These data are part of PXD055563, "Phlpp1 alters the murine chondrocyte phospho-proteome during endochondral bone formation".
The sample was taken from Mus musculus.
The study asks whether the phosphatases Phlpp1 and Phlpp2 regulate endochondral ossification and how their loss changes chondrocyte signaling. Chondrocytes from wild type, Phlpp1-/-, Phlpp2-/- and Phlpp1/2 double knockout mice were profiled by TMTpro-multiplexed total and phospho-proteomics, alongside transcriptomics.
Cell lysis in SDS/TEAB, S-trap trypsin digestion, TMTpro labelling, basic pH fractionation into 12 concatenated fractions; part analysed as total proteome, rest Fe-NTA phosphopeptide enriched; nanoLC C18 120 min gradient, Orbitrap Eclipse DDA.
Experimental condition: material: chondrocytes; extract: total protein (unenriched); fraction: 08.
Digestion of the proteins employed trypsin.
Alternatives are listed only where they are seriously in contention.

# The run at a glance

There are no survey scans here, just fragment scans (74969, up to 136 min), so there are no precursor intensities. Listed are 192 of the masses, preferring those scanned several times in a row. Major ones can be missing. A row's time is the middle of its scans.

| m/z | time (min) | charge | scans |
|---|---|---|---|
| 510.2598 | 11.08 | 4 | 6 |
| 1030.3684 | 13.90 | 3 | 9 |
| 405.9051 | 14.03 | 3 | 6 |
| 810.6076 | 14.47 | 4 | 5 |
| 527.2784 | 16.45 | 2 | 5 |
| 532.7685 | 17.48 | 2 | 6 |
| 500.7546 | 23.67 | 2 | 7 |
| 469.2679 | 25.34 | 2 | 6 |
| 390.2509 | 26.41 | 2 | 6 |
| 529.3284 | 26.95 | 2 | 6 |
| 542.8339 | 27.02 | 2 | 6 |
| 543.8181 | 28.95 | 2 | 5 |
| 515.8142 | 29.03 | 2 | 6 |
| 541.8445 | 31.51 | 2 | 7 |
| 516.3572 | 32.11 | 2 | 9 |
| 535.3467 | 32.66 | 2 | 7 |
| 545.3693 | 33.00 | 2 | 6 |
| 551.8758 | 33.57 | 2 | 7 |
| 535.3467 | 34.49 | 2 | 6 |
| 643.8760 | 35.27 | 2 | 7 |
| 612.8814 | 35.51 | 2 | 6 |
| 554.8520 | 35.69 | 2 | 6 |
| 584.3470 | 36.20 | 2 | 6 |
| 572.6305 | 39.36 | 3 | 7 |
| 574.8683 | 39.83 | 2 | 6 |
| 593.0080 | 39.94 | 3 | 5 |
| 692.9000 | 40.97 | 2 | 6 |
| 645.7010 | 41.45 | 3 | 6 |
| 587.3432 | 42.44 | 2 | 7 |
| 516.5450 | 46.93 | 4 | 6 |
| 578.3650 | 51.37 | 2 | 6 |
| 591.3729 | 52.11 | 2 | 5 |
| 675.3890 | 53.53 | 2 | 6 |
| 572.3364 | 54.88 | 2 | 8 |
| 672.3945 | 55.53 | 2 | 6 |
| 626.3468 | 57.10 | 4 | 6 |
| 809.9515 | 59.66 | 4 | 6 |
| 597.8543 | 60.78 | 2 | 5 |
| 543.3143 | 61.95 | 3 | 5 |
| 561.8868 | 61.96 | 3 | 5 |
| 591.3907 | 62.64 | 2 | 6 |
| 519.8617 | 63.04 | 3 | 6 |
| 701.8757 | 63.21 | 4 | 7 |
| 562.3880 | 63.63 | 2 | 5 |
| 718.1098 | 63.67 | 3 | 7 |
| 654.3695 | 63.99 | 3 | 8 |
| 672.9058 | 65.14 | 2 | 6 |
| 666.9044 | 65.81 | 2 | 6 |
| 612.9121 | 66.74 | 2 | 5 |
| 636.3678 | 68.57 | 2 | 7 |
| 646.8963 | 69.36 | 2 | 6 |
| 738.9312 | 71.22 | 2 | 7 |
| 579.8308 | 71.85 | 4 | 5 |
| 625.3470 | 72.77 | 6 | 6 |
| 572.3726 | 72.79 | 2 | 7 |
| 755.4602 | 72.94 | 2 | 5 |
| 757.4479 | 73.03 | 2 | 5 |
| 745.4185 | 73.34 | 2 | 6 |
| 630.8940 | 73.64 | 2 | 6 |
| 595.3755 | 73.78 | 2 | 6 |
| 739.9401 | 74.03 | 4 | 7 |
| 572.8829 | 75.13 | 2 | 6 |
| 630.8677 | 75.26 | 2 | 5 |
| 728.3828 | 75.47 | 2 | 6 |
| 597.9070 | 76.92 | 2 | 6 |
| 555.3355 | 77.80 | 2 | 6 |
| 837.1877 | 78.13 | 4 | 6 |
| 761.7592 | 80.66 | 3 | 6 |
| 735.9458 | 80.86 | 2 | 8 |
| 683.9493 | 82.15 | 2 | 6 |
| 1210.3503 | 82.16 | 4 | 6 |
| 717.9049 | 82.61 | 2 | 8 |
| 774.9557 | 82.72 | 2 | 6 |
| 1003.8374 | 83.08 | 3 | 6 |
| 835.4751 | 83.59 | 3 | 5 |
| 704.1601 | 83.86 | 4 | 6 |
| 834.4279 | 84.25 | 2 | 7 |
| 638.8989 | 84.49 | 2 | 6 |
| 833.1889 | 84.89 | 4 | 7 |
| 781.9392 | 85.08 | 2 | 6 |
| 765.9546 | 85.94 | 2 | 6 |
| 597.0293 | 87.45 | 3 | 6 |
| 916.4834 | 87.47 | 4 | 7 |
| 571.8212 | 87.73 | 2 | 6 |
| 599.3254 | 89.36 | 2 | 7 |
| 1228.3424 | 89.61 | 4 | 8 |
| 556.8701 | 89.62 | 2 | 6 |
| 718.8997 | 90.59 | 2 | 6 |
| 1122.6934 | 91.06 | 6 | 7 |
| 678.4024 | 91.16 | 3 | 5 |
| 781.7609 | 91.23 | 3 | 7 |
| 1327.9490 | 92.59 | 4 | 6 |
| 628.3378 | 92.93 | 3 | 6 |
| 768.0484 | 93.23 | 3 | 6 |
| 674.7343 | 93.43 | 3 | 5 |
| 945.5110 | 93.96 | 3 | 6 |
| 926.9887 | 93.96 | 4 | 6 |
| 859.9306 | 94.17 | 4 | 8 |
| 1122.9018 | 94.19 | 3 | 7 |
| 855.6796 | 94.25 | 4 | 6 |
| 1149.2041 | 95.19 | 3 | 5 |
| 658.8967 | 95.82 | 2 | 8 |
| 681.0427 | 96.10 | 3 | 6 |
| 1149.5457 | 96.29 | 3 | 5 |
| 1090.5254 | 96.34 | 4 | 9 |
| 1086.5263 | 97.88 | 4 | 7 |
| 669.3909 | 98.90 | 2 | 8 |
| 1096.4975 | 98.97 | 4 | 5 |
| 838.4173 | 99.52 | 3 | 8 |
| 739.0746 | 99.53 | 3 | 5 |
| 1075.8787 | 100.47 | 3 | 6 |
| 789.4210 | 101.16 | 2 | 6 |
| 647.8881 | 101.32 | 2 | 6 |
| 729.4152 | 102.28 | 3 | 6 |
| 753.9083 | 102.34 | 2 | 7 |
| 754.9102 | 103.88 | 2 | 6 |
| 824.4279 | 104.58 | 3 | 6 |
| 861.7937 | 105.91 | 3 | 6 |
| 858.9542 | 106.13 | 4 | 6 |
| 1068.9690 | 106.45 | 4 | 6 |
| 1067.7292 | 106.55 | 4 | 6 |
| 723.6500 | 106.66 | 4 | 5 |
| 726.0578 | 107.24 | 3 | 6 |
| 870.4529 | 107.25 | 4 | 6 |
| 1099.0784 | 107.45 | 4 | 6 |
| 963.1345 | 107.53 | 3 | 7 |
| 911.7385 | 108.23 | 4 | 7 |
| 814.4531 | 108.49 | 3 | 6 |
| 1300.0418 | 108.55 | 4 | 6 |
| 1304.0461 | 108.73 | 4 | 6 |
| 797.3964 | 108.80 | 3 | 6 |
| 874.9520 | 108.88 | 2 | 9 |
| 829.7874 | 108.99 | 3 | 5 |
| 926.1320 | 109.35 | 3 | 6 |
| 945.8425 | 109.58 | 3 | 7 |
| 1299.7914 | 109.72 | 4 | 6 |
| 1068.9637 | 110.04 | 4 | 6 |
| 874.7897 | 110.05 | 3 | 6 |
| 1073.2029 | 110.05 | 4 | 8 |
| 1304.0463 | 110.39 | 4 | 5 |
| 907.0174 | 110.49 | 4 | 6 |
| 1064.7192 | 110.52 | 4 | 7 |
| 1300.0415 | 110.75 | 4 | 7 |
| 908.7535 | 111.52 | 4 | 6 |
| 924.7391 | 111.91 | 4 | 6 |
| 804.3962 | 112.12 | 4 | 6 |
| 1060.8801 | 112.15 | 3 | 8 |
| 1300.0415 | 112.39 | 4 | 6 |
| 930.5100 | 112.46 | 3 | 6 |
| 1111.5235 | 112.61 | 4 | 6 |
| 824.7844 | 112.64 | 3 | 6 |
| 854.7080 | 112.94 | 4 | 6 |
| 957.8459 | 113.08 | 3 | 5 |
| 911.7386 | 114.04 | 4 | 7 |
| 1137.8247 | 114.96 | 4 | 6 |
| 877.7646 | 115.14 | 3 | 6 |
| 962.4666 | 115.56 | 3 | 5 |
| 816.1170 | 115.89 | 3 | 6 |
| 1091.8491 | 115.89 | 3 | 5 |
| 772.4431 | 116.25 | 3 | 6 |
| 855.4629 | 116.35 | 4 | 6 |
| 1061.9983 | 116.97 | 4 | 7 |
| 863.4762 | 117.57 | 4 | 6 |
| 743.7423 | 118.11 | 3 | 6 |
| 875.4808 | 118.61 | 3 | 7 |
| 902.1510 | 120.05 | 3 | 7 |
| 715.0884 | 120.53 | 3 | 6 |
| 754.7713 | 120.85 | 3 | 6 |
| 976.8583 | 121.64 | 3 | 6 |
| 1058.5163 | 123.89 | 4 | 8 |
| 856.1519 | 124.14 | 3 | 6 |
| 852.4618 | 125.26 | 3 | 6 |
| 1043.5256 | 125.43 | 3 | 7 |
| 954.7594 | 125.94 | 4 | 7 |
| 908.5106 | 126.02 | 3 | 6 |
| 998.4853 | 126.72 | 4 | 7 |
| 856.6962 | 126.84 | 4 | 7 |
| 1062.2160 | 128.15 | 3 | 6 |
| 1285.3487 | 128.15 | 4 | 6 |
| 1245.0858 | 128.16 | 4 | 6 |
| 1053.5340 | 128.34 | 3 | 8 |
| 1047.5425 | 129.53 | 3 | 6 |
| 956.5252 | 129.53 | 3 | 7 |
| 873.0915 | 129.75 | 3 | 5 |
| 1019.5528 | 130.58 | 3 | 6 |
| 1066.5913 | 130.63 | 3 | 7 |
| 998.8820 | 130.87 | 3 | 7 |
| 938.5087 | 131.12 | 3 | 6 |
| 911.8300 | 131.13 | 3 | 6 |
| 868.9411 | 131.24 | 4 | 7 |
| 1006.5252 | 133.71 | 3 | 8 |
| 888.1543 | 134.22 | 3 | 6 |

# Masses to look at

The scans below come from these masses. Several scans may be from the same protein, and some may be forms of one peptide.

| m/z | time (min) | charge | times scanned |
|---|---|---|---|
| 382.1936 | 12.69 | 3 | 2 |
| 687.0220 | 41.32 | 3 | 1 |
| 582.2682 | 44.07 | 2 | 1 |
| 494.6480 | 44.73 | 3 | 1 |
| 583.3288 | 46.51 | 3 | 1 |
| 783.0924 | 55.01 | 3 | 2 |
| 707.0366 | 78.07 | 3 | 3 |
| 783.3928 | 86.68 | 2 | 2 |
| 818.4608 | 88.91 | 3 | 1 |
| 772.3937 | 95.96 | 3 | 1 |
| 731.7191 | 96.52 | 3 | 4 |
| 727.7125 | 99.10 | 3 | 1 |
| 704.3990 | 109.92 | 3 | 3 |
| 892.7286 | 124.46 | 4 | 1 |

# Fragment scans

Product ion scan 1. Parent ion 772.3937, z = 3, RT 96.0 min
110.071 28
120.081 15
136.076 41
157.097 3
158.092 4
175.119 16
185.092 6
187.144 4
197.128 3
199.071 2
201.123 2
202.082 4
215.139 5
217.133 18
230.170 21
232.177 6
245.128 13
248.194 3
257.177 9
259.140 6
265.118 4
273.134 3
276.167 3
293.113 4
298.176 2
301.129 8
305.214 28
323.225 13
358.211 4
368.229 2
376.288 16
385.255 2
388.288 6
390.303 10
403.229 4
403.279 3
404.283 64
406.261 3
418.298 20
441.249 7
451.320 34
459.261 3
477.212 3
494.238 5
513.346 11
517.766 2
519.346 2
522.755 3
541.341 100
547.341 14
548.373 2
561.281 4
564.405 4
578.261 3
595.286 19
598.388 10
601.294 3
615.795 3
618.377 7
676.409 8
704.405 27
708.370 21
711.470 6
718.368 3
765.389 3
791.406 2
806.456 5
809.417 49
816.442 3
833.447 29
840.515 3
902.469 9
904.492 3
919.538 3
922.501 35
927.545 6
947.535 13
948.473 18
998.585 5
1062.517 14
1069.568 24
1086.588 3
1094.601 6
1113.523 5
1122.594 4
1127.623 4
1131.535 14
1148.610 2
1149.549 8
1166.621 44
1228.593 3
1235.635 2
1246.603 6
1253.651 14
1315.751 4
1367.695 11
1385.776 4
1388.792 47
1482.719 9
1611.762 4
Sequence: (+304.21)-VHYEN(+0.98)NSPFLTITSMTR, probability 98%
Source protein: Dolichyl-diphosphooligosaccharide--protein glycosyltransferase subunit 1 (Rpn1, Q91YQ5)
Explained peaks:
- H immonium, 110.071
- F immonium, 120.081
- Y immonium, 136.076
- internal-SP-CO, 157.097
- y1-NH3+, 158.092
- y1+, 175.119
- internal-SP, 185.092
- internal-LT-CO, 187.144
- internal-LT-H2O, 197.128
- internal-NS, 202.082
- internal-LT, 215.139
- internal-PF-CO, 217.133
- internal-PF, 245.128
- y2-NH3+, 259.140
- internal-YE-CO, 265.118
- internal-HY-CO, 273.134
- y2+, 276.167
- internal-YE, 293.113
- internal-HY, 301.129
- intact tag, 305.214
- internal-PFL, 358.211
- a1+, 376.288
- b1+, 404.283
- internal-PFLT, 459.261
- y4-NH3+, 477.212
- y4+, 494.238
- a2+, 513.346
- b6-H2O++, 522.755
- b2+, 541.341
- y5-NH3+, 578.261
- y5+, 595.286
- a3+, 676.409
- b3+, 704.405
- y6+, 708.370
- y7-H2O+, 791.406
- y7+, 809.417
- b4+, 833.447
- b13-H2O++, 902.469
- y8-H2O+, 904.492
- y8+, 922.501
- b5+, 948.473
- b6+, 1062.517
- y9+, 1069.568
- b7-H2O+, 1131.535
- y10-H2O+, 1148.610
- b7+, 1149.549
- y10+, 1166.621
- b8-H2O+, 1228.593
- y11-H2O+, 1235.635
- b8+, 1246.603
- y11+, 1253.651
- y12+, 1367.695
- y13+, 1482.719
- y14+, 1611.762

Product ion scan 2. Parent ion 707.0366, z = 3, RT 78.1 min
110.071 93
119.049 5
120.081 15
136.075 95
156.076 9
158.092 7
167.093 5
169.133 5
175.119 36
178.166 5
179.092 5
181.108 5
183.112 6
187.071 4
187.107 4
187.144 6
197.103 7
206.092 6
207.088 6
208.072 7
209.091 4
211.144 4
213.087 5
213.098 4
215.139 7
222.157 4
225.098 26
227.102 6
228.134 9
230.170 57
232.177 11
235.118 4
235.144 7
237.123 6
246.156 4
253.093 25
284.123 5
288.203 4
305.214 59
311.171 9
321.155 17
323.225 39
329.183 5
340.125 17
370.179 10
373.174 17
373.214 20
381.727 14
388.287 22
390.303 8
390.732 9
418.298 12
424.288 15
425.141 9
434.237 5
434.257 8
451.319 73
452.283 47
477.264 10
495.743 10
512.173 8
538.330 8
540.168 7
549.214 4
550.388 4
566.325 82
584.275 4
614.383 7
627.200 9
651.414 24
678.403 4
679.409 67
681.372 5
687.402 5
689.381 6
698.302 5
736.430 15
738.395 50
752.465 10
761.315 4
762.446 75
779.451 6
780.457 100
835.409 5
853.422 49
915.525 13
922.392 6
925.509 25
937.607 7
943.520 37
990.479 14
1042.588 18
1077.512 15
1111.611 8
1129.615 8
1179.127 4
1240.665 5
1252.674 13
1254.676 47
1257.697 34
Sequence: (+304.21)-FNLTYVSHDGDDK(+304.21), probability 99%
Source protein: Threonine--tRNA ligase 1, cytoplasmic (Tars1, Q9D0R2)
Explained peaks:
- H immonium, 110.071
- F immonium, 120.081
- Y immonium, 136.075
- internal-VS, 187.107
- internal-LT-CO, 187.144
- internal-SH-CO, 197.103
- internal-SH-H2O, 207.088
- internal-LT, 215.139
- internal-SH, 225.098
- internal-NL, 228.134
- internal-HD, 253.093
- intact tag, 305.214
- internal-NLT-H2O, 311.171
- internal-NLT, 329.183
- internal-SHD, 340.125
- a1+, 424.288
- internal-HDGD, 425.141
- y1+, 451.319
- b1+, 452.283
- y6++, 495.743
- a2+, 538.330
- b2+, 566.325
- a3+, 651.414
- b3+, 679.409
- y3+, 681.372
- y4+, 738.395
- a4+, 752.465
- b4-H2O+, 762.446
- b4+, 780.457
- y5-H2O+, 835.409
- y5+, 853.422
- a5+, 915.525
- b5-H2O+, 925.509
- b5+, 943.520
- y6+, 990.479
- b6+, 1042.588
- y7+, 1077.512
- b7-H2O+, 1111.611
- b7+, 1129.615

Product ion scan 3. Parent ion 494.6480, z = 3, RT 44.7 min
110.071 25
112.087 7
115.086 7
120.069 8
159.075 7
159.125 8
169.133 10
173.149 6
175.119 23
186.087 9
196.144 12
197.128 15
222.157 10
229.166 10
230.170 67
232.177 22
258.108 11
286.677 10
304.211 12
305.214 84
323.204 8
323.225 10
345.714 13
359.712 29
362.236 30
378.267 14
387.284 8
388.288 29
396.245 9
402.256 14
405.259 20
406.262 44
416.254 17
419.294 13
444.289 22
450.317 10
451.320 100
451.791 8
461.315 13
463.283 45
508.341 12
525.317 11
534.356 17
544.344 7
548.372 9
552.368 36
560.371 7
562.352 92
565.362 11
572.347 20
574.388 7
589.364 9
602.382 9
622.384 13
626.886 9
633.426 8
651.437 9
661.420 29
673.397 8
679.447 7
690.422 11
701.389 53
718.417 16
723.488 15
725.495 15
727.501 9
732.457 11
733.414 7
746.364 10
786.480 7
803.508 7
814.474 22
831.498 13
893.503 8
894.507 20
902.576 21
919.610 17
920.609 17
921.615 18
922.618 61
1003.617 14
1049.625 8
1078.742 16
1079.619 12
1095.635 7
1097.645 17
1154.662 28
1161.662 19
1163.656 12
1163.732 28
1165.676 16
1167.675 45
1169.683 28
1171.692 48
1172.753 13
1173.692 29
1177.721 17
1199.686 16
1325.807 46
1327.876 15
Sequence: (+304.21)-RQELVTK(+304.21), probability 99%
Source protein: Dolichyl-diphosphooligosaccharide--protein glycosyltransferase subunit 1 (Rpn1, Q91YQ5)
Explained peaks:
- R-NH3 immonium, 112.087
- b2-NH3++, 286.677
- intact tag, 305.214
- b3++, 359.712
- b4++, 416.254
- y1+, 451.320
- b1+, 461.315
- y2-H2O+, 534.356
- y2+, 552.368
- b2-NH3+, 572.347
- y3-H2O+, 633.426
- y3+, 651.437
- a3+, 690.422
- b3-NH3+, 701.389
- b3+, 718.417
- a4+, 803.508
- b4-NH3+, 814.474
- b4+, 831.498
- y6-H2O+, 1003.617

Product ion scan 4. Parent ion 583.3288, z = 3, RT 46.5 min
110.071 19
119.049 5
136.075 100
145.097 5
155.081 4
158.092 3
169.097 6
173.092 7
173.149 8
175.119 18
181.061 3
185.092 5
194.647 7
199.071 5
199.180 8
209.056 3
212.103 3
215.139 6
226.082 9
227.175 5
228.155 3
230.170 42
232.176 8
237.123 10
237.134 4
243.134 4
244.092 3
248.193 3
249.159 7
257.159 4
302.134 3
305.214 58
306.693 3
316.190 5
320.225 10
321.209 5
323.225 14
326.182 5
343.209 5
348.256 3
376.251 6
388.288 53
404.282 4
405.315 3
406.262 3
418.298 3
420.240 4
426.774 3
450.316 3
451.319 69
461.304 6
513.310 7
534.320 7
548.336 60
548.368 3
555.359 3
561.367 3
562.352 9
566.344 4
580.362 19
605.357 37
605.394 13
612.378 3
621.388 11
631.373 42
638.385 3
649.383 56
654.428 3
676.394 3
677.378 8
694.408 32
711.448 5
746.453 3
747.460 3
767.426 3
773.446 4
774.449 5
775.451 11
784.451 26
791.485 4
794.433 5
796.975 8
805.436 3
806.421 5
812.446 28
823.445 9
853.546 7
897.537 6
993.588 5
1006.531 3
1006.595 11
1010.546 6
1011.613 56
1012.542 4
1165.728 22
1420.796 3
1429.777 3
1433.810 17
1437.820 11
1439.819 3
Sequence: K(+304.21)DTYLENEK(+304.21), probability 98%
Source protein: Dolichyl-diphosphooligosaccharide--protein glycosyltransferase subunit 1 (Rpn1, Q91YQ5)
Explained peaks:
- Y immonium, 136.075
- intact tag, 305.214
- b3-H2O++, 316.190
- a1+, 405.315
- y1+, 451.319
- b2+, 548.336
- y2-H2O+, 562.352
- y2+, 580.362
- a3+, 621.388
- b3-H2O+, 631.373
- b3+, 649.383
- y3-H2O+, 676.394
- y3-NH3+, 677.378
- y3+, 694.408
- a4+, 784.451
- b4-H2O+, 794.433
- y4-H2O+, 805.436
- y4-NH3+, 806.421
- b4+, 812.446
- y4+, 823.445

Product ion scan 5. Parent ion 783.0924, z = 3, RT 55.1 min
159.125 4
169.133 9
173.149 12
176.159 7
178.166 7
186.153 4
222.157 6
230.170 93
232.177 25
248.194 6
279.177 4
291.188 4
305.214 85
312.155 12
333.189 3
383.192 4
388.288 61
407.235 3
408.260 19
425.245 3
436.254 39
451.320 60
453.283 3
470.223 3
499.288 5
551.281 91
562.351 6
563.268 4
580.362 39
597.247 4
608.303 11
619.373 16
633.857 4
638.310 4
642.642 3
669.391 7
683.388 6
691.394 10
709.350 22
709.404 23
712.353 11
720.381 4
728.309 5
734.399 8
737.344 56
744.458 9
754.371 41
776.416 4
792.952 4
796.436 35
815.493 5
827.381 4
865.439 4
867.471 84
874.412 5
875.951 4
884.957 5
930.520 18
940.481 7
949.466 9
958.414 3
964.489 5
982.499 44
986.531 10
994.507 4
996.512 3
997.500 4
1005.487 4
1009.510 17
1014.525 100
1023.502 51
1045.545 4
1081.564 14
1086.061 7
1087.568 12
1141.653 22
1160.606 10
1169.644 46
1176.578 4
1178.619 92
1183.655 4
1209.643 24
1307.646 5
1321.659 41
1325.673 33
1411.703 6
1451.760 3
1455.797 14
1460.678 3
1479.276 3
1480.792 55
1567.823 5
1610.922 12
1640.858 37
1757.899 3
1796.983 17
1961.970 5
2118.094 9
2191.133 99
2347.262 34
Sequence: (+304.21)-MDGEK(+304.21)PVDASEEK(+304.21), probability 99%
Source protein: Threonine--tRNA ligase 1, cytoplasmic (Tars1, Q9D0R2)
Explained peaks:
- intact tag, 305.214
- internal-PVD, 312.155
- internal-PVDA, 383.192
- a1+, 408.260
- b1+, 436.254
- y1+, 451.320
- internal-PVDAS, 470.223
- b2+, 551.281
- y2-H2O+, 562.351
- y2+, 580.362
- b3+, 608.303
- internal-GEK(+304.21), 619.373
- b6++, 633.857
- b7++, 683.388
- y3-H2O+, 691.394
- a4+, 709.350
- y3+, 709.404
- internal-DGEK(+304.21), 734.399
- b4+, 737.344
- internal-K(+304.21)PVD, 744.458
- b9++, 776.416
- y4+, 796.436
- y5+, 867.471
- b11-NH3++, 875.951
- y6-H2O+, 964.489
- y6+, 982.499
- y7+, 1081.564
- a5+, 1141.653
- y8-H2O+, 1160.606
- b5+, 1169.644
- y8+, 1178.619
- b8+, 1480.792
- y9+, 1610.922
- y11+, 1796.983
- precursor+, 2347.262

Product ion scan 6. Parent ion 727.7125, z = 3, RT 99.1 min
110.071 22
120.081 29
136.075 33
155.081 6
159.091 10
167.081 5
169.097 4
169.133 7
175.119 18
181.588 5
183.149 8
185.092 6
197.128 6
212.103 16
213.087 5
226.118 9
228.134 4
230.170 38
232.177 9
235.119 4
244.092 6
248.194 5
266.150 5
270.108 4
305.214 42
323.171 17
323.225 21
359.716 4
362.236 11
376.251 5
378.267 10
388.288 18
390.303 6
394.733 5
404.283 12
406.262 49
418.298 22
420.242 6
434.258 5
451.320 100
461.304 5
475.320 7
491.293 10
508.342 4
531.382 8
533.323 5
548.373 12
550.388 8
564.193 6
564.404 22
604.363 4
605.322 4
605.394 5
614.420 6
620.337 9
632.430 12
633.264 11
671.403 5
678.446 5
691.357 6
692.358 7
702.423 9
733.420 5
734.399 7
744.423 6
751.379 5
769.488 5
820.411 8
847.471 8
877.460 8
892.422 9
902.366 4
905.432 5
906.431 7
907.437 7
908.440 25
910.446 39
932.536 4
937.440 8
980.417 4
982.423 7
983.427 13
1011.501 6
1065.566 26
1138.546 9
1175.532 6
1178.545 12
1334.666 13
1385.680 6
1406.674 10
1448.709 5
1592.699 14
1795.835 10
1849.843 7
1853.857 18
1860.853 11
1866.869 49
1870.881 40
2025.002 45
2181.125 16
Sequence: (+304.21)-WELNPGDGAFYGPK(+304.21) with a sodium ion in place of a proton (+21.982 Da) (unlocalised), probability 90%
Source protein: Threonine--tRNA ligase 1, cytoplasmic (Tars1, Q9D0R2)
Explained peaks:
- F immonium, 120.081
- Y immonium, 136.075
- W immonium, 159.091
- intact tag, 305.214
- y1+, 451.320
- b1+, 491.293
- y2+, 548.373
- y3+, 605.394
- b2+, 620.337
- b3+, 733.420
- b4+, 847.471
- b7+, 1138.546
- b8-NH3+, 1178.545
- y10+, 1334.666
- y11+, 1448.709
- precursor+, 2181.125

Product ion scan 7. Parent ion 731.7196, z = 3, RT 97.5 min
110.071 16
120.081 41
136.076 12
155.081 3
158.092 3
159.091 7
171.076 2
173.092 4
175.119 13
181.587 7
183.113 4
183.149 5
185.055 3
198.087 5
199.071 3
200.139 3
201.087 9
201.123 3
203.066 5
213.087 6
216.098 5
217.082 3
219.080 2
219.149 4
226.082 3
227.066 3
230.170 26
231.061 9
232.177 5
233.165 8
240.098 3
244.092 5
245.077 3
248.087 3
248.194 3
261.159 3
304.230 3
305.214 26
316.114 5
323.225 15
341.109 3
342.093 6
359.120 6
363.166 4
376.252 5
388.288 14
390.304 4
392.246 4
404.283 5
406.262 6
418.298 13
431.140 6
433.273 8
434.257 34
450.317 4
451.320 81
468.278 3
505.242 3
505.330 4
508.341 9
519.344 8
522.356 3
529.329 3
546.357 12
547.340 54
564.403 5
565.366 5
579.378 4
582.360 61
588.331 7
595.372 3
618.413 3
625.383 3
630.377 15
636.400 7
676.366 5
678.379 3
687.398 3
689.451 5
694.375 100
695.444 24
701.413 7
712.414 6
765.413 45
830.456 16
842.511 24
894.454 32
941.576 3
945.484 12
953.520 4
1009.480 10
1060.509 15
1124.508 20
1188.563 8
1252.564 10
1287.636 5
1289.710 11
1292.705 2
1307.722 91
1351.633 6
Sequence: (+304.21)-EIM(+15.99)AEDDQVFLMK(+304.21), probability 99%
Source protein: Cytoplasmic dynein 1 light intermediate chain 1 (Dync1li1, Q8R1Q8)
Explained peaks:
- F immonium, 120.081
- internal-AE-CO, 173.092
- internal-AE, 201.087
- internal-DD-CO, 203.066
- internal-DQ-CO, 216.098
- internal-ED-CO, 217.082
- internal-M(+15.99)A, 219.080
- internal-ED-H2O, 227.066
- internal-DD, 231.061
- internal-FL-CO, 233.165
- internal-DQ, 244.092
- internal-ED, 245.077
- internal-FL, 261.159
- intact tag, 305.214
- internal-AED, 316.114
- internal-DDQ, 359.120
- a1+, 406.262
- internal-AEDD, 431.140
- b1+, 434.257
- y1+, 451.320
- a2+, 519.344
- b2-H2O+, 529.329
- b2+, 547.340
- y2+, 582.360
- b3-CH4SO+, 630.377
- b3-H2O+, 676.366
- b3+, 694.375
- y3+, 695.444
- b4-CH4SO+, 701.413
- b4+, 765.413
- b5-CH4SO+, 830.456
- y4+, 842.511
- b5+, 894.454
- y5+, 941.576
- b6-CH4SO+, 945.484
- b6+, 1009.480
- b7-CH4SO+, 1060.509
- b7+, 1124.508
- b8-CH4SO+, 1188.563
- b8+, 1252.564
- b9-CH4SO+, 1287.636
- b9+, 1351.633

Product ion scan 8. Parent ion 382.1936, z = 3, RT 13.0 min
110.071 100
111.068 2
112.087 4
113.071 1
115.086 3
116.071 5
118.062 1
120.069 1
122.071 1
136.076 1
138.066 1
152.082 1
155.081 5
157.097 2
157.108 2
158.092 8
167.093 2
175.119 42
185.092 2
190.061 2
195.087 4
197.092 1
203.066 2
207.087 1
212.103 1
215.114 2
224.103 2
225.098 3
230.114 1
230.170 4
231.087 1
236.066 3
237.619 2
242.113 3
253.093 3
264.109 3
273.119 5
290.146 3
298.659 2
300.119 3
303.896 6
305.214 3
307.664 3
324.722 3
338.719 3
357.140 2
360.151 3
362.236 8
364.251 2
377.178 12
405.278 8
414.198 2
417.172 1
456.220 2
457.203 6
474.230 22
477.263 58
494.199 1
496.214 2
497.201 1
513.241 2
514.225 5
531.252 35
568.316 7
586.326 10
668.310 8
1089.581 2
Sequence: (+304.21)-GDHGPSDR, probability 99%
Source protein: Nuclear pore complex protein Nup160 (Nup160, Q9Z0W3)
Explained peaks:
- H immonium, 110.071
- R-NH3 immonium, 112.087
- internal-GP, 155.081
- internal-PS-CO, 157.097
- y1-H2O+, 157.108
- y1-NH3+, 158.092
- internal-HG-CO, 167.093
- y1+, 175.119
- internal-PS, 185.092
- internal-HG, 195.087
- internal-SD, 203.066
- internal-GPS-H2O, 224.103
- internal-DH-CO, 225.098
- y4++, 237.619
- internal-GPS, 242.113
- internal-DH, 253.093
- y2-NH3+, 273.119
- y2+, 290.146
- b3-H2O++, 298.659
- internal-PSD, 300.119
- intact tag, 305.214
- b3++, 307.664
- internal-GPSD, 357.140
- y3-NH3+, 360.151
- b1+, 362.236
- y3+, 377.178
- y4-H2O+, 456.220
- y4-NH3+, 457.203
- y4+, 474.230
- b2+, 477.263
- y5-H2O+, 513.241
- y5-NH3+, 514.225
- y5+, 531.252
- a3+, 586.326
- y6+, 668.310

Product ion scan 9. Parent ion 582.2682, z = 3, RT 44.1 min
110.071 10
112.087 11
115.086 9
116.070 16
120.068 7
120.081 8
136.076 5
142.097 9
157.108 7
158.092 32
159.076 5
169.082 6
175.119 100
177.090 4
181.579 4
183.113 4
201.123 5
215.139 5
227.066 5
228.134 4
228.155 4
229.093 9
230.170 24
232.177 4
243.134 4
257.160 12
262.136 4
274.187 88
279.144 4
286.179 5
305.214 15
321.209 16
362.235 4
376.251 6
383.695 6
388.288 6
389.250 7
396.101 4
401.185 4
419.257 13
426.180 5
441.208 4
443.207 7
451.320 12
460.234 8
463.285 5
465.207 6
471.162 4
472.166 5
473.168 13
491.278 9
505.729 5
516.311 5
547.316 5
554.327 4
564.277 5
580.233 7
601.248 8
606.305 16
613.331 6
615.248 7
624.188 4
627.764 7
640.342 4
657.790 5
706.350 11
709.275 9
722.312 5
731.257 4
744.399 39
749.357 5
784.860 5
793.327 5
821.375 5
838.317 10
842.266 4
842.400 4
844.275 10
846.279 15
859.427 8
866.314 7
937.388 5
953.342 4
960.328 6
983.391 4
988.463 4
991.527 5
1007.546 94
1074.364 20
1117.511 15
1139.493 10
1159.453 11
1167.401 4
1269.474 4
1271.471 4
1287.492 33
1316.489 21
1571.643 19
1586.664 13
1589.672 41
Sequence: (+304.21)-GEDEEDNNLEVR with a sodium ion in place of a proton (+21.982 Da) (unlocalised), probability 90%
Source protein: Dolichyl-diphosphooligosaccharide--protein glycosyltransferase subunit 1 (Rpn1, Q91YQ5)
Explained peaks:
- R-NH3 immonium, 112.087
- y1-H2O+, 157.108
- y1-NH3+, 158.092
- y1+, 175.119
- y2-NH3+, 257.160
- y2+, 274.187
- intact tag, 305.214
- b1+, 362.235
- internal-EED(+21.98), 396.101
- y7++, 441.208
- a2+, 463.285
- b2+, 491.278
- y8++, 505.729
- y4+, 516.311
- b3+, 606.305
- y5-NH3+, 613.331
- y10++, 627.764
- y6+, 744.399
- b6-H2O+, 983.391
- y9+, 1139.493

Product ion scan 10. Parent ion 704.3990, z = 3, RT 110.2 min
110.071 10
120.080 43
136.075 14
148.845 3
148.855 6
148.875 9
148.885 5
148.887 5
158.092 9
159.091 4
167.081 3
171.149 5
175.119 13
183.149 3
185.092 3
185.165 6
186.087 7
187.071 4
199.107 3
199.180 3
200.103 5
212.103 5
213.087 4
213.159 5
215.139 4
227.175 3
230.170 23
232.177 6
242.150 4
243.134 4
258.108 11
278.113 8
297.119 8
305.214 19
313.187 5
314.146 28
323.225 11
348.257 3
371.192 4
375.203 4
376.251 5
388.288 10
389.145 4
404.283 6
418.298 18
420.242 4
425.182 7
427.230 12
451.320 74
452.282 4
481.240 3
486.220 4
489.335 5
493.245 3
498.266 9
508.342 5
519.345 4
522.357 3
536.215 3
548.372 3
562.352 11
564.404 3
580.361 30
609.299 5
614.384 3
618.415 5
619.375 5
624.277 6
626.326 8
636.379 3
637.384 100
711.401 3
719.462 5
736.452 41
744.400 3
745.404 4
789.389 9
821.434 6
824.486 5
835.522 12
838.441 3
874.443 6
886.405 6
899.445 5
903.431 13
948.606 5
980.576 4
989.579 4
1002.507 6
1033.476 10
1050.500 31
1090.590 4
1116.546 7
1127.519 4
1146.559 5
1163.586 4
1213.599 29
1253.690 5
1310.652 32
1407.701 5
Sequence: NAQLAQYNFILVVGEK(+304.21), probability 99%
Source protein: Threonine--tRNA ligase 1, cytoplasmic (Tars1, Q9D0R2) (or a close relative)
Explained peaks:
- F immonium, 120.080
- Y immonium, 136.075
- a2+, 158.092
- internal-LV-CO, 185.165
- b2+, 186.087
- internal-GE, 187.071
- internal-IL-CO, 199.180
- internal-AQ, 200.103
- internal-LV, 213.159
- internal-IL, 227.175
- internal-QL, 242.150
- internal-YN, 278.113
- b3-NH3+, 297.119
- intact tag, 305.214
- internal-AQL, 313.187
- b3+, 314.146
- internal-NFI, 375.203
- internal-YNF, 425.182
- b4+, 427.230
- y1+, 451.320
- b5-NH3+, 481.240
- b5+, 498.266
- y2-H2O+, 562.352
- y2+, 580.361
- b6-NH3+, 609.299
- y3-H2O+, 619.375
- b6+, 626.326
- y3+, 637.384
- y4+, 736.452
- b7+, 789.389
- y5+, 835.522
- b8-NH3+, 886.405
- b8+, 903.431
- y6+, 948.606
- b9-NH3+, 1033.476
- b9+, 1050.500
- b10-NH3+, 1146.559
- b10+, 1163.586

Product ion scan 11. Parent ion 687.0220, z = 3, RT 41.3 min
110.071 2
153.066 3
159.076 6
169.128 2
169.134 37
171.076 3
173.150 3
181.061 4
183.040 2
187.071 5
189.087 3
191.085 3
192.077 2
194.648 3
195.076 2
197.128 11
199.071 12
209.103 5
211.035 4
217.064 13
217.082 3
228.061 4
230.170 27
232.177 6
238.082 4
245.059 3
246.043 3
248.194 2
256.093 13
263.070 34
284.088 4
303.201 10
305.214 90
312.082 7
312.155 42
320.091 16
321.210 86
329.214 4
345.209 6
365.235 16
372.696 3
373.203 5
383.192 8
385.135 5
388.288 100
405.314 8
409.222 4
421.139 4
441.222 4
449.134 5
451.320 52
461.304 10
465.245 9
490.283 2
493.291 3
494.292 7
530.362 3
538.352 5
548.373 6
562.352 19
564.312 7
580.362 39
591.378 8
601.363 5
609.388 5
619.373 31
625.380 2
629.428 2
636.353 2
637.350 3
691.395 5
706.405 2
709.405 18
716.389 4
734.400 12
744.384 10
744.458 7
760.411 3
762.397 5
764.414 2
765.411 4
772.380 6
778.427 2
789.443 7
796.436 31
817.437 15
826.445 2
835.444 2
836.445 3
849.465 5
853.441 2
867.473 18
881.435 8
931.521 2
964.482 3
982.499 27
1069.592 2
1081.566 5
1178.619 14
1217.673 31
Compared with scan 5, the neutral mass is about 288.21 Da lighter. Shared peaks include scan 5's y1+, y2+, y3+, y4+, y5+, y6+, y7+ and y8+. Moved by the same mass: scan 5's b2+ to 263.070, b3+ to 320.091, b4+ to 449.134, b5+ to 881.435.
Sequence: M(+15.99)DGEK(+304.21)PVDASEEK(+304.21), probability 99%
Source protein: Threonine--tRNA ligase 1, cytoplasmic (Tars1, Q9D0R2)
Explained peaks:
- b2-CH4SO+, 199.071
- b2-H2O+, 245.059
- b3-CH4SO+, 256.093
- b2+, 263.070
- intact tag, 305.214
- internal-PVD, 312.155
- b3+, 320.091
- internal-PVDA, 383.192
- b4-CH4SO+, 385.135
- a4+, 421.139
- b5++, 441.222
- b4+, 449.134
- y1+, 451.320
- y2-H2O+, 562.352
- y2+, 580.362
- internal-GEK(+304.21)-H2O, 601.363
- internal-GEK(+304.21), 619.373
- internal-K(+304.21)PV, 629.428
- y3-H2O+, 691.395
- y3+, 709.405
- internal-DGEK(+304.21), 734.400
- internal-K(+304.21)PVD, 744.458
- y4-H2O+, 778.427
- y4+, 796.436
- b5-CH4SO+, 817.437
- y5-H2O+, 849.465
- a5+, 853.441
- y5+, 867.473
- b5+, 881.435
- y6-H2O+, 964.482
- y6+, 982.499
- y7+, 1081.566
- y8+, 1178.619

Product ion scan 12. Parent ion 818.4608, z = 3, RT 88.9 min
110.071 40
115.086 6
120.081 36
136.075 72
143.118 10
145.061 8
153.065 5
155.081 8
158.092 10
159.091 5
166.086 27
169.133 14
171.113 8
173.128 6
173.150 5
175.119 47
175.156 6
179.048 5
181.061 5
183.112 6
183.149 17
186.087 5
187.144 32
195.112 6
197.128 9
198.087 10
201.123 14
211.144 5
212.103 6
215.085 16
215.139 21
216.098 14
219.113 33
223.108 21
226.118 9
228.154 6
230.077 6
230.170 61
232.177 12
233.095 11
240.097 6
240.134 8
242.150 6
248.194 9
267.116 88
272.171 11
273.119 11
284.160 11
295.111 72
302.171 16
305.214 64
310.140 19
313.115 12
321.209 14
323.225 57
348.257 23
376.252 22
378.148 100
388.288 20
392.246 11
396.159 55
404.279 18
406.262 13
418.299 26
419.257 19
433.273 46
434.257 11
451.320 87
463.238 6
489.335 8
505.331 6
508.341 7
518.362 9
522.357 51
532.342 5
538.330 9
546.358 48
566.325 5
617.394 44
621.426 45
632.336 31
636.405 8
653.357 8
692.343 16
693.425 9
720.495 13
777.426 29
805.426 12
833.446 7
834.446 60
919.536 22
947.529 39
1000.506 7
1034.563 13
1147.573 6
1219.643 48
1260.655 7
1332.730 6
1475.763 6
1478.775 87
Sequence: (+304.21)-QIAC(+57.02)GISQGLADNTVVAK(+304.21), probability 99%
Source protein: Threonine--tRNA ligase 1, cytoplasmic (Tars1, Q9D0R2)
Explained peaks:
- internal-GLA, 242.150
- internal-SQG, 273.119
- intact tag, 305.214
- b1+, 433.273
- y1+, 451.320
- y2-NH3+, 505.331
- a2+, 518.362
- y2+, 522.357
- b2+, 546.358
- b3+, 617.394
- y3+, 621.426
- y4+, 720.495
- b4+, 777.426
- b5+, 834.446
- a6+, 919.536
- b6+, 947.529
- b7+, 1034.563
- b9+, 1219.643
- b10+, 1332.730

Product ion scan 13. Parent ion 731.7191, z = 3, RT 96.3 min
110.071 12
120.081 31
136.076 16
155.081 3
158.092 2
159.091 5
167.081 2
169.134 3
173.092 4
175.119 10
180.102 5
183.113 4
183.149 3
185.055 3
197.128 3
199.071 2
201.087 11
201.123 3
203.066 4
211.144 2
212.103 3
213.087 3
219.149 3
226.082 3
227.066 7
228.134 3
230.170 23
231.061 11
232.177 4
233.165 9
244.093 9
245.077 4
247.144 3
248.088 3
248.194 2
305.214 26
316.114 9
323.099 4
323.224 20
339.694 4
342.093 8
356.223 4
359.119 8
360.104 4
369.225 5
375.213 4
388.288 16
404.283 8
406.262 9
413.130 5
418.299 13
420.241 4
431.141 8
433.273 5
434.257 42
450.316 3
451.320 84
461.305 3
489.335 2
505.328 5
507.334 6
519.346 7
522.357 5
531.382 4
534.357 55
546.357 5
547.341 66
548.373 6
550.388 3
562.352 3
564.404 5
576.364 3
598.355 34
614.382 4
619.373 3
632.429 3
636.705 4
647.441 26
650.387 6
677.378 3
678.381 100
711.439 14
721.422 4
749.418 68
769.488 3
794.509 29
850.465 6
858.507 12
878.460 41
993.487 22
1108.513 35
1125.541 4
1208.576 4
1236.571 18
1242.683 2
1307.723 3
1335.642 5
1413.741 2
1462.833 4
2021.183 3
The same precursor as scan 7. A modification may sit on another residue here, which would move the fragments between the two sites. Shared peaks include that scan's b1+, b2+ and y1+.
Sequence: (+304.21)-EIMAEDDQVFLM(+15.99)K(+304.21), probability 99%
Source protein: Cytoplasmic dynein 1 light intermediate chain 1 (Dync1li1, Q8R1Q8)
Explained peaks:
- F immonium, 120.081
- internal-AE-CO, 173.092
- internal-AE, 201.087
- internal-DD-CO, 203.066
- internal-VF-CO, 219.149
- internal-ED-H2O, 227.066
- internal-QV, 228.134
- internal-DD, 231.061
- internal-DQ, 244.093
- internal-ED, 245.077
- internal-VF, 247.144
- intact tag, 305.214
- internal-AED, 316.114
- internal-EDD-H2O, 342.093
- y3++, 356.223
- internal-DDQ, 359.119
- internal-EDD, 360.104
- a1+, 406.262
- internal-AEDD, 431.141
- b1+, 434.257
- y1+, 451.320
- a2+, 519.346
- y2-CH4SO+, 534.357
- b2+, 547.341
- y2+, 598.355
- y3-CH4SO+, 647.441
- a3+, 650.387
- b3+, 678.381
- y3+, 711.439
- a4+, 721.422
- b4+, 749.418
- y4-CH4SO+, 794.509
- a5+, 850.465
- y4+, 858.507
- b5+, 878.460
- b6+, 993.487
- b7+, 1108.513
- a8+, 1208.576
- b8+, 1236.571
- b9+, 1335.642

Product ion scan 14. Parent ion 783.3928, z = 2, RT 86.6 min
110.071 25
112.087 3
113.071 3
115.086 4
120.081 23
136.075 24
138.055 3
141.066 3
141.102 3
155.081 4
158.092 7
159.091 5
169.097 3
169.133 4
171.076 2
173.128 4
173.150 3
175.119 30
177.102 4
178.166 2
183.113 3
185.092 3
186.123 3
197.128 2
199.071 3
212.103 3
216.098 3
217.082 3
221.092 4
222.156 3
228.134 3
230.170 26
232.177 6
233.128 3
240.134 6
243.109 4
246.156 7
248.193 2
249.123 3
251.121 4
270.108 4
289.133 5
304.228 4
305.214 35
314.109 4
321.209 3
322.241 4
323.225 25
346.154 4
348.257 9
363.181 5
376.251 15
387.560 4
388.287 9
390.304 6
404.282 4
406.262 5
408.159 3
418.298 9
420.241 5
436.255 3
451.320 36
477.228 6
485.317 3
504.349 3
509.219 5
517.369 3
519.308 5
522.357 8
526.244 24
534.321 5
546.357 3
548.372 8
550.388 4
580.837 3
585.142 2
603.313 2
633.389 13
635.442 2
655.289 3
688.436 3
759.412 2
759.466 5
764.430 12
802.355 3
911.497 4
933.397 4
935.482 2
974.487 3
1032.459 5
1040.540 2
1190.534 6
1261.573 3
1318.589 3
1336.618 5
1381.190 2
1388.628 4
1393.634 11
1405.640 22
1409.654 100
Sequence: (+304.21)-AGTVMFEYGMR, probability 99%
Source protein: Nuclear pore complex protein Nup160 (Nup160, Q9Z0W3)
Explained peaks:
- R-NH3 immonium, 112.087
- F immonium, 120.081
- Y immonium, 136.075
- y1-NH3+, 158.092
- y1+, 175.119
- y2-NH3+, 289.133
- intact tag, 305.214
- y3-NH3+, 346.154
- a1+, 348.257
- y3+, 363.181
- b1+, 376.251
- internal-MFE, 408.159
- y4-NH3+, 509.219
- y4+, 526.244
- b3+, 534.321
- b4+, 633.389
- y5+, 655.289
- b5+, 764.430
- y6+, 802.355
- b6+, 911.497
- y7+, 933.397
- y8+, 1032.459
- b7+, 1040.540
- y10+, 1190.534

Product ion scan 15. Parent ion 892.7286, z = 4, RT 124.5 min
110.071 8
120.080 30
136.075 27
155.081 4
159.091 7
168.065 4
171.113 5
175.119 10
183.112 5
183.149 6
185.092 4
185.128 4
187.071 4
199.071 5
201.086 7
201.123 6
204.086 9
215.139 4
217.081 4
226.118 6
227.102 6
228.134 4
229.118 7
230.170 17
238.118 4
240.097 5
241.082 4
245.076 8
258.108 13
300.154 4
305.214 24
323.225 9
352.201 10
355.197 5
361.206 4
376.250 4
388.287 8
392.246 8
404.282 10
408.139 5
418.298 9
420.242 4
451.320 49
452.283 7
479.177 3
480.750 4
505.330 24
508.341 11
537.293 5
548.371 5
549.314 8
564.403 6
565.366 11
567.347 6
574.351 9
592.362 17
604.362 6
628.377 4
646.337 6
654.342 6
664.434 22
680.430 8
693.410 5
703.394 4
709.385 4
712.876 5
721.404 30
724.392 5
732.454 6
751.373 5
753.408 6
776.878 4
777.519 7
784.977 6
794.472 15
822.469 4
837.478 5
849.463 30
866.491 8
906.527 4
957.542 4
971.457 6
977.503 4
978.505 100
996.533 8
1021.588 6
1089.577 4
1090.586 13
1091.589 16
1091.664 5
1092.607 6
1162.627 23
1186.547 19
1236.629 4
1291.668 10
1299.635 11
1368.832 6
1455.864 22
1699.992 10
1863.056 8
Sequence: (+304.21)-SISEQELAEVADEYMLSLEENK(+304.21)K(+304.21), probability 99%
Source protein: Lysine-specific demethylase 4A (Kdm4a, Q8BW72)
Explained peaks:
- Y immonium, 136.075
- internal-VA, 171.113
- internal-IS-H2O, 183.112
- internal-LA, 185.128
- internal-AD, 187.071
- internal-SE-H2O, 199.071
- internal-AE, 201.086
- internal-IS, 201.123
- internal-SE, 217.081
- internal-EV, 229.118
- internal-EQ-H2O, 240.097
- internal-DE, 245.076
- internal-EQ, 258.108
- internal-AEV, 300.154
- intact tag, 305.214
- b1+, 392.246
- internal-DEY, 408.139
- y1+, 451.320
- internal-ADEY, 479.177
- b2+, 505.330
- b3-H2O+, 574.351
- b3+, 592.362
- y5++, 628.377
- a4+, 693.410
- b4-H2O+, 703.394
- b4+, 721.404
- y8++, 784.977
- b5+, 849.463
- b6+, 978.505
- y13++, 1089.577
- b7+, 1091.589
- b8+, 1162.627
- b9+, 1291.668
- y6+, 1368.832
- y7+, 1455.864
- y9+, 1699.992
- y10+, 1863.056
Probable second peptide in the scan: (+304.21)-FLVLDEADGLLSQGYSDFINR, charge 3, m/z 892.80; its peaks: y1+ 175.119, y4+ 549.314, b2+ 565.366, b3+ 664.434, y6+ 751.373, b4+ 777.519, y8+ 971.457, b6+ 1021.588, y10+ 1186.547, y11+ 1299.635

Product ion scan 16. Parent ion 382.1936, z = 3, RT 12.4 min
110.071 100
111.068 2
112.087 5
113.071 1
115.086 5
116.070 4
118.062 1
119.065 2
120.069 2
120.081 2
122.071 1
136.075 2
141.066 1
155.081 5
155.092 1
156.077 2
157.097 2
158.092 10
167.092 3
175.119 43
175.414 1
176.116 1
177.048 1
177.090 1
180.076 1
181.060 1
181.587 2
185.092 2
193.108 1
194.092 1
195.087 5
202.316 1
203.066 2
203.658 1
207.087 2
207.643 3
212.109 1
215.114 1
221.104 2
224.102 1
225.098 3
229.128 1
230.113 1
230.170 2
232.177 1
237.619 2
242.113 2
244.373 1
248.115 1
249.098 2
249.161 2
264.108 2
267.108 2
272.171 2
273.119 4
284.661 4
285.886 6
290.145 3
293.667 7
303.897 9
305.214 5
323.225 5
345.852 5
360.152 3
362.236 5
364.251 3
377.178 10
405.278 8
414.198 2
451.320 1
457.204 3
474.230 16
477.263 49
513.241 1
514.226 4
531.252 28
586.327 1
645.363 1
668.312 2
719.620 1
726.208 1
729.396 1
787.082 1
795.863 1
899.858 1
Same precursor as scan 8. Recurring here: scan 8's b2+, y1+, y2+, y3+, y4+, y4++, y5+ and y6+.
Sequence: (+304.21)-GDHGPSDR, probability 99%
Source protein: Nuclear pore complex protein Nup160 (Nup160, Q9Z0W3)
Explained peaks:
- H immonium, 110.071
- R-NH3 immonium, 112.087
- internal-GP, 155.081
- internal-PS-CO, 157.097
- y1-NH3+, 158.092
- internal-HG-CO, 167.092
- y1+, 175.119
- internal-PS, 185.092
- internal-HG, 195.087
- internal-SD, 203.066
- internal-GPS-H2O, 224.102
- y4++, 237.619
- internal-GPS, 242.113
- y2-NH3+, 273.119
- y2+, 290.145
- intact tag, 305.214
- y3-NH3+, 360.152
- b1+, 362.236
- y3+, 377.178
- y4-NH3+, 457.204
- y4+, 474.230
- b2+, 477.263
- y5-H2O+, 513.241
- y5-NH3+, 514.226
- y5+, 531.252
- a3+, 586.327
- y6+, 668.312

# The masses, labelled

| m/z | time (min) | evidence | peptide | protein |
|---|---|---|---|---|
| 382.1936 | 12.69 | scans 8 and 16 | (+304.21)-GDHGPSDR | Nup160 |
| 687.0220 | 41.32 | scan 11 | M(+15.99)DGEK(+304.21)PVDASEEK(+304.21) | Tars1 |
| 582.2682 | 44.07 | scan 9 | (+304.21)-GEDEEDNNLEVR with a sodium ion in place of a proton (+21.982 Da) (unlocalised) | Rpn1 |
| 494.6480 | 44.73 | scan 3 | (+304.21)-RQELVTK(+304.21) | Rpn1 |
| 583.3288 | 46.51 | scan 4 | K(+304.21)DTYLENEK(+304.21) | Rpn1 |
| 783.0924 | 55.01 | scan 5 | (+304.21)-MDGEK(+304.21)PVDASEEK(+304.21) | Tars1 |
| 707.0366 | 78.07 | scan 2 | (+304.21)-FNLTYVSHDGDDK(+304.21) | Tars1 |
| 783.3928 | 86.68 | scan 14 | (+304.21)-AGTVMFEYGMR | Nup160 |
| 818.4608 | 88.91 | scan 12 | (+304.21)-QIAC(+57.02)GISQGLADNTVVAK(+304.21) | Tars1 |
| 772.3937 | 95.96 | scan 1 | (+304.21)-VHYEN(+0.98)NSPFLTITSMTR | Rpn1 |
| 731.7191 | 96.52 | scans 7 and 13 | (+304.21)-EIM(+15.99)AEDDQVFLMK(+304.21) | Dync1li1 |
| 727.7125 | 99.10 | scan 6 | (+304.21)-WELNPGDGAFYGPK(+304.21) with a sodium ion in place of a proton (+21.982 Da) (unlocalised) | Tars1 |
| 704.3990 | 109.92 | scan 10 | NAQLAQYNFILVVGEK(+304.21) | Tars1 (or a close relative) |
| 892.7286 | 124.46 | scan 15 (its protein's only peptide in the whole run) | (+304.21)-SISEQELAEVADEYMLSLEENK(+304.21)K(+304.21) | Kdm4a (rests on one peptide) |

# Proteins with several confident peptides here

- Scans 1, 3, 4 and 9: 4 peptides of Dolichyl-diphosphooligosaccharide--protein glycosyltransferase subunit 1 (Rpn1, Q91YQ5). These scans cover residues 91-102, 217-233, 580-588 and 594-600 of its 608 residues.
- Scans 2, 5, 6, 10, 11 and 12: 5 peptides of Threonine--tRNA ligase 1, cytoplasmic (Tars1, Q9D0R2). These scans cover residues 13-25, 103-120, 529-542, 570-582 and 663-678 of its 722 residues. 1 of the peptides could also come from a close relative.
- Scans 8, 14 and 16: 2 peptides of Nuclear pore complex protein Nup160 (Nup160, Q9Z0W3). These scans cover residues 243-250 and 1063-1073 of its 1402 residues.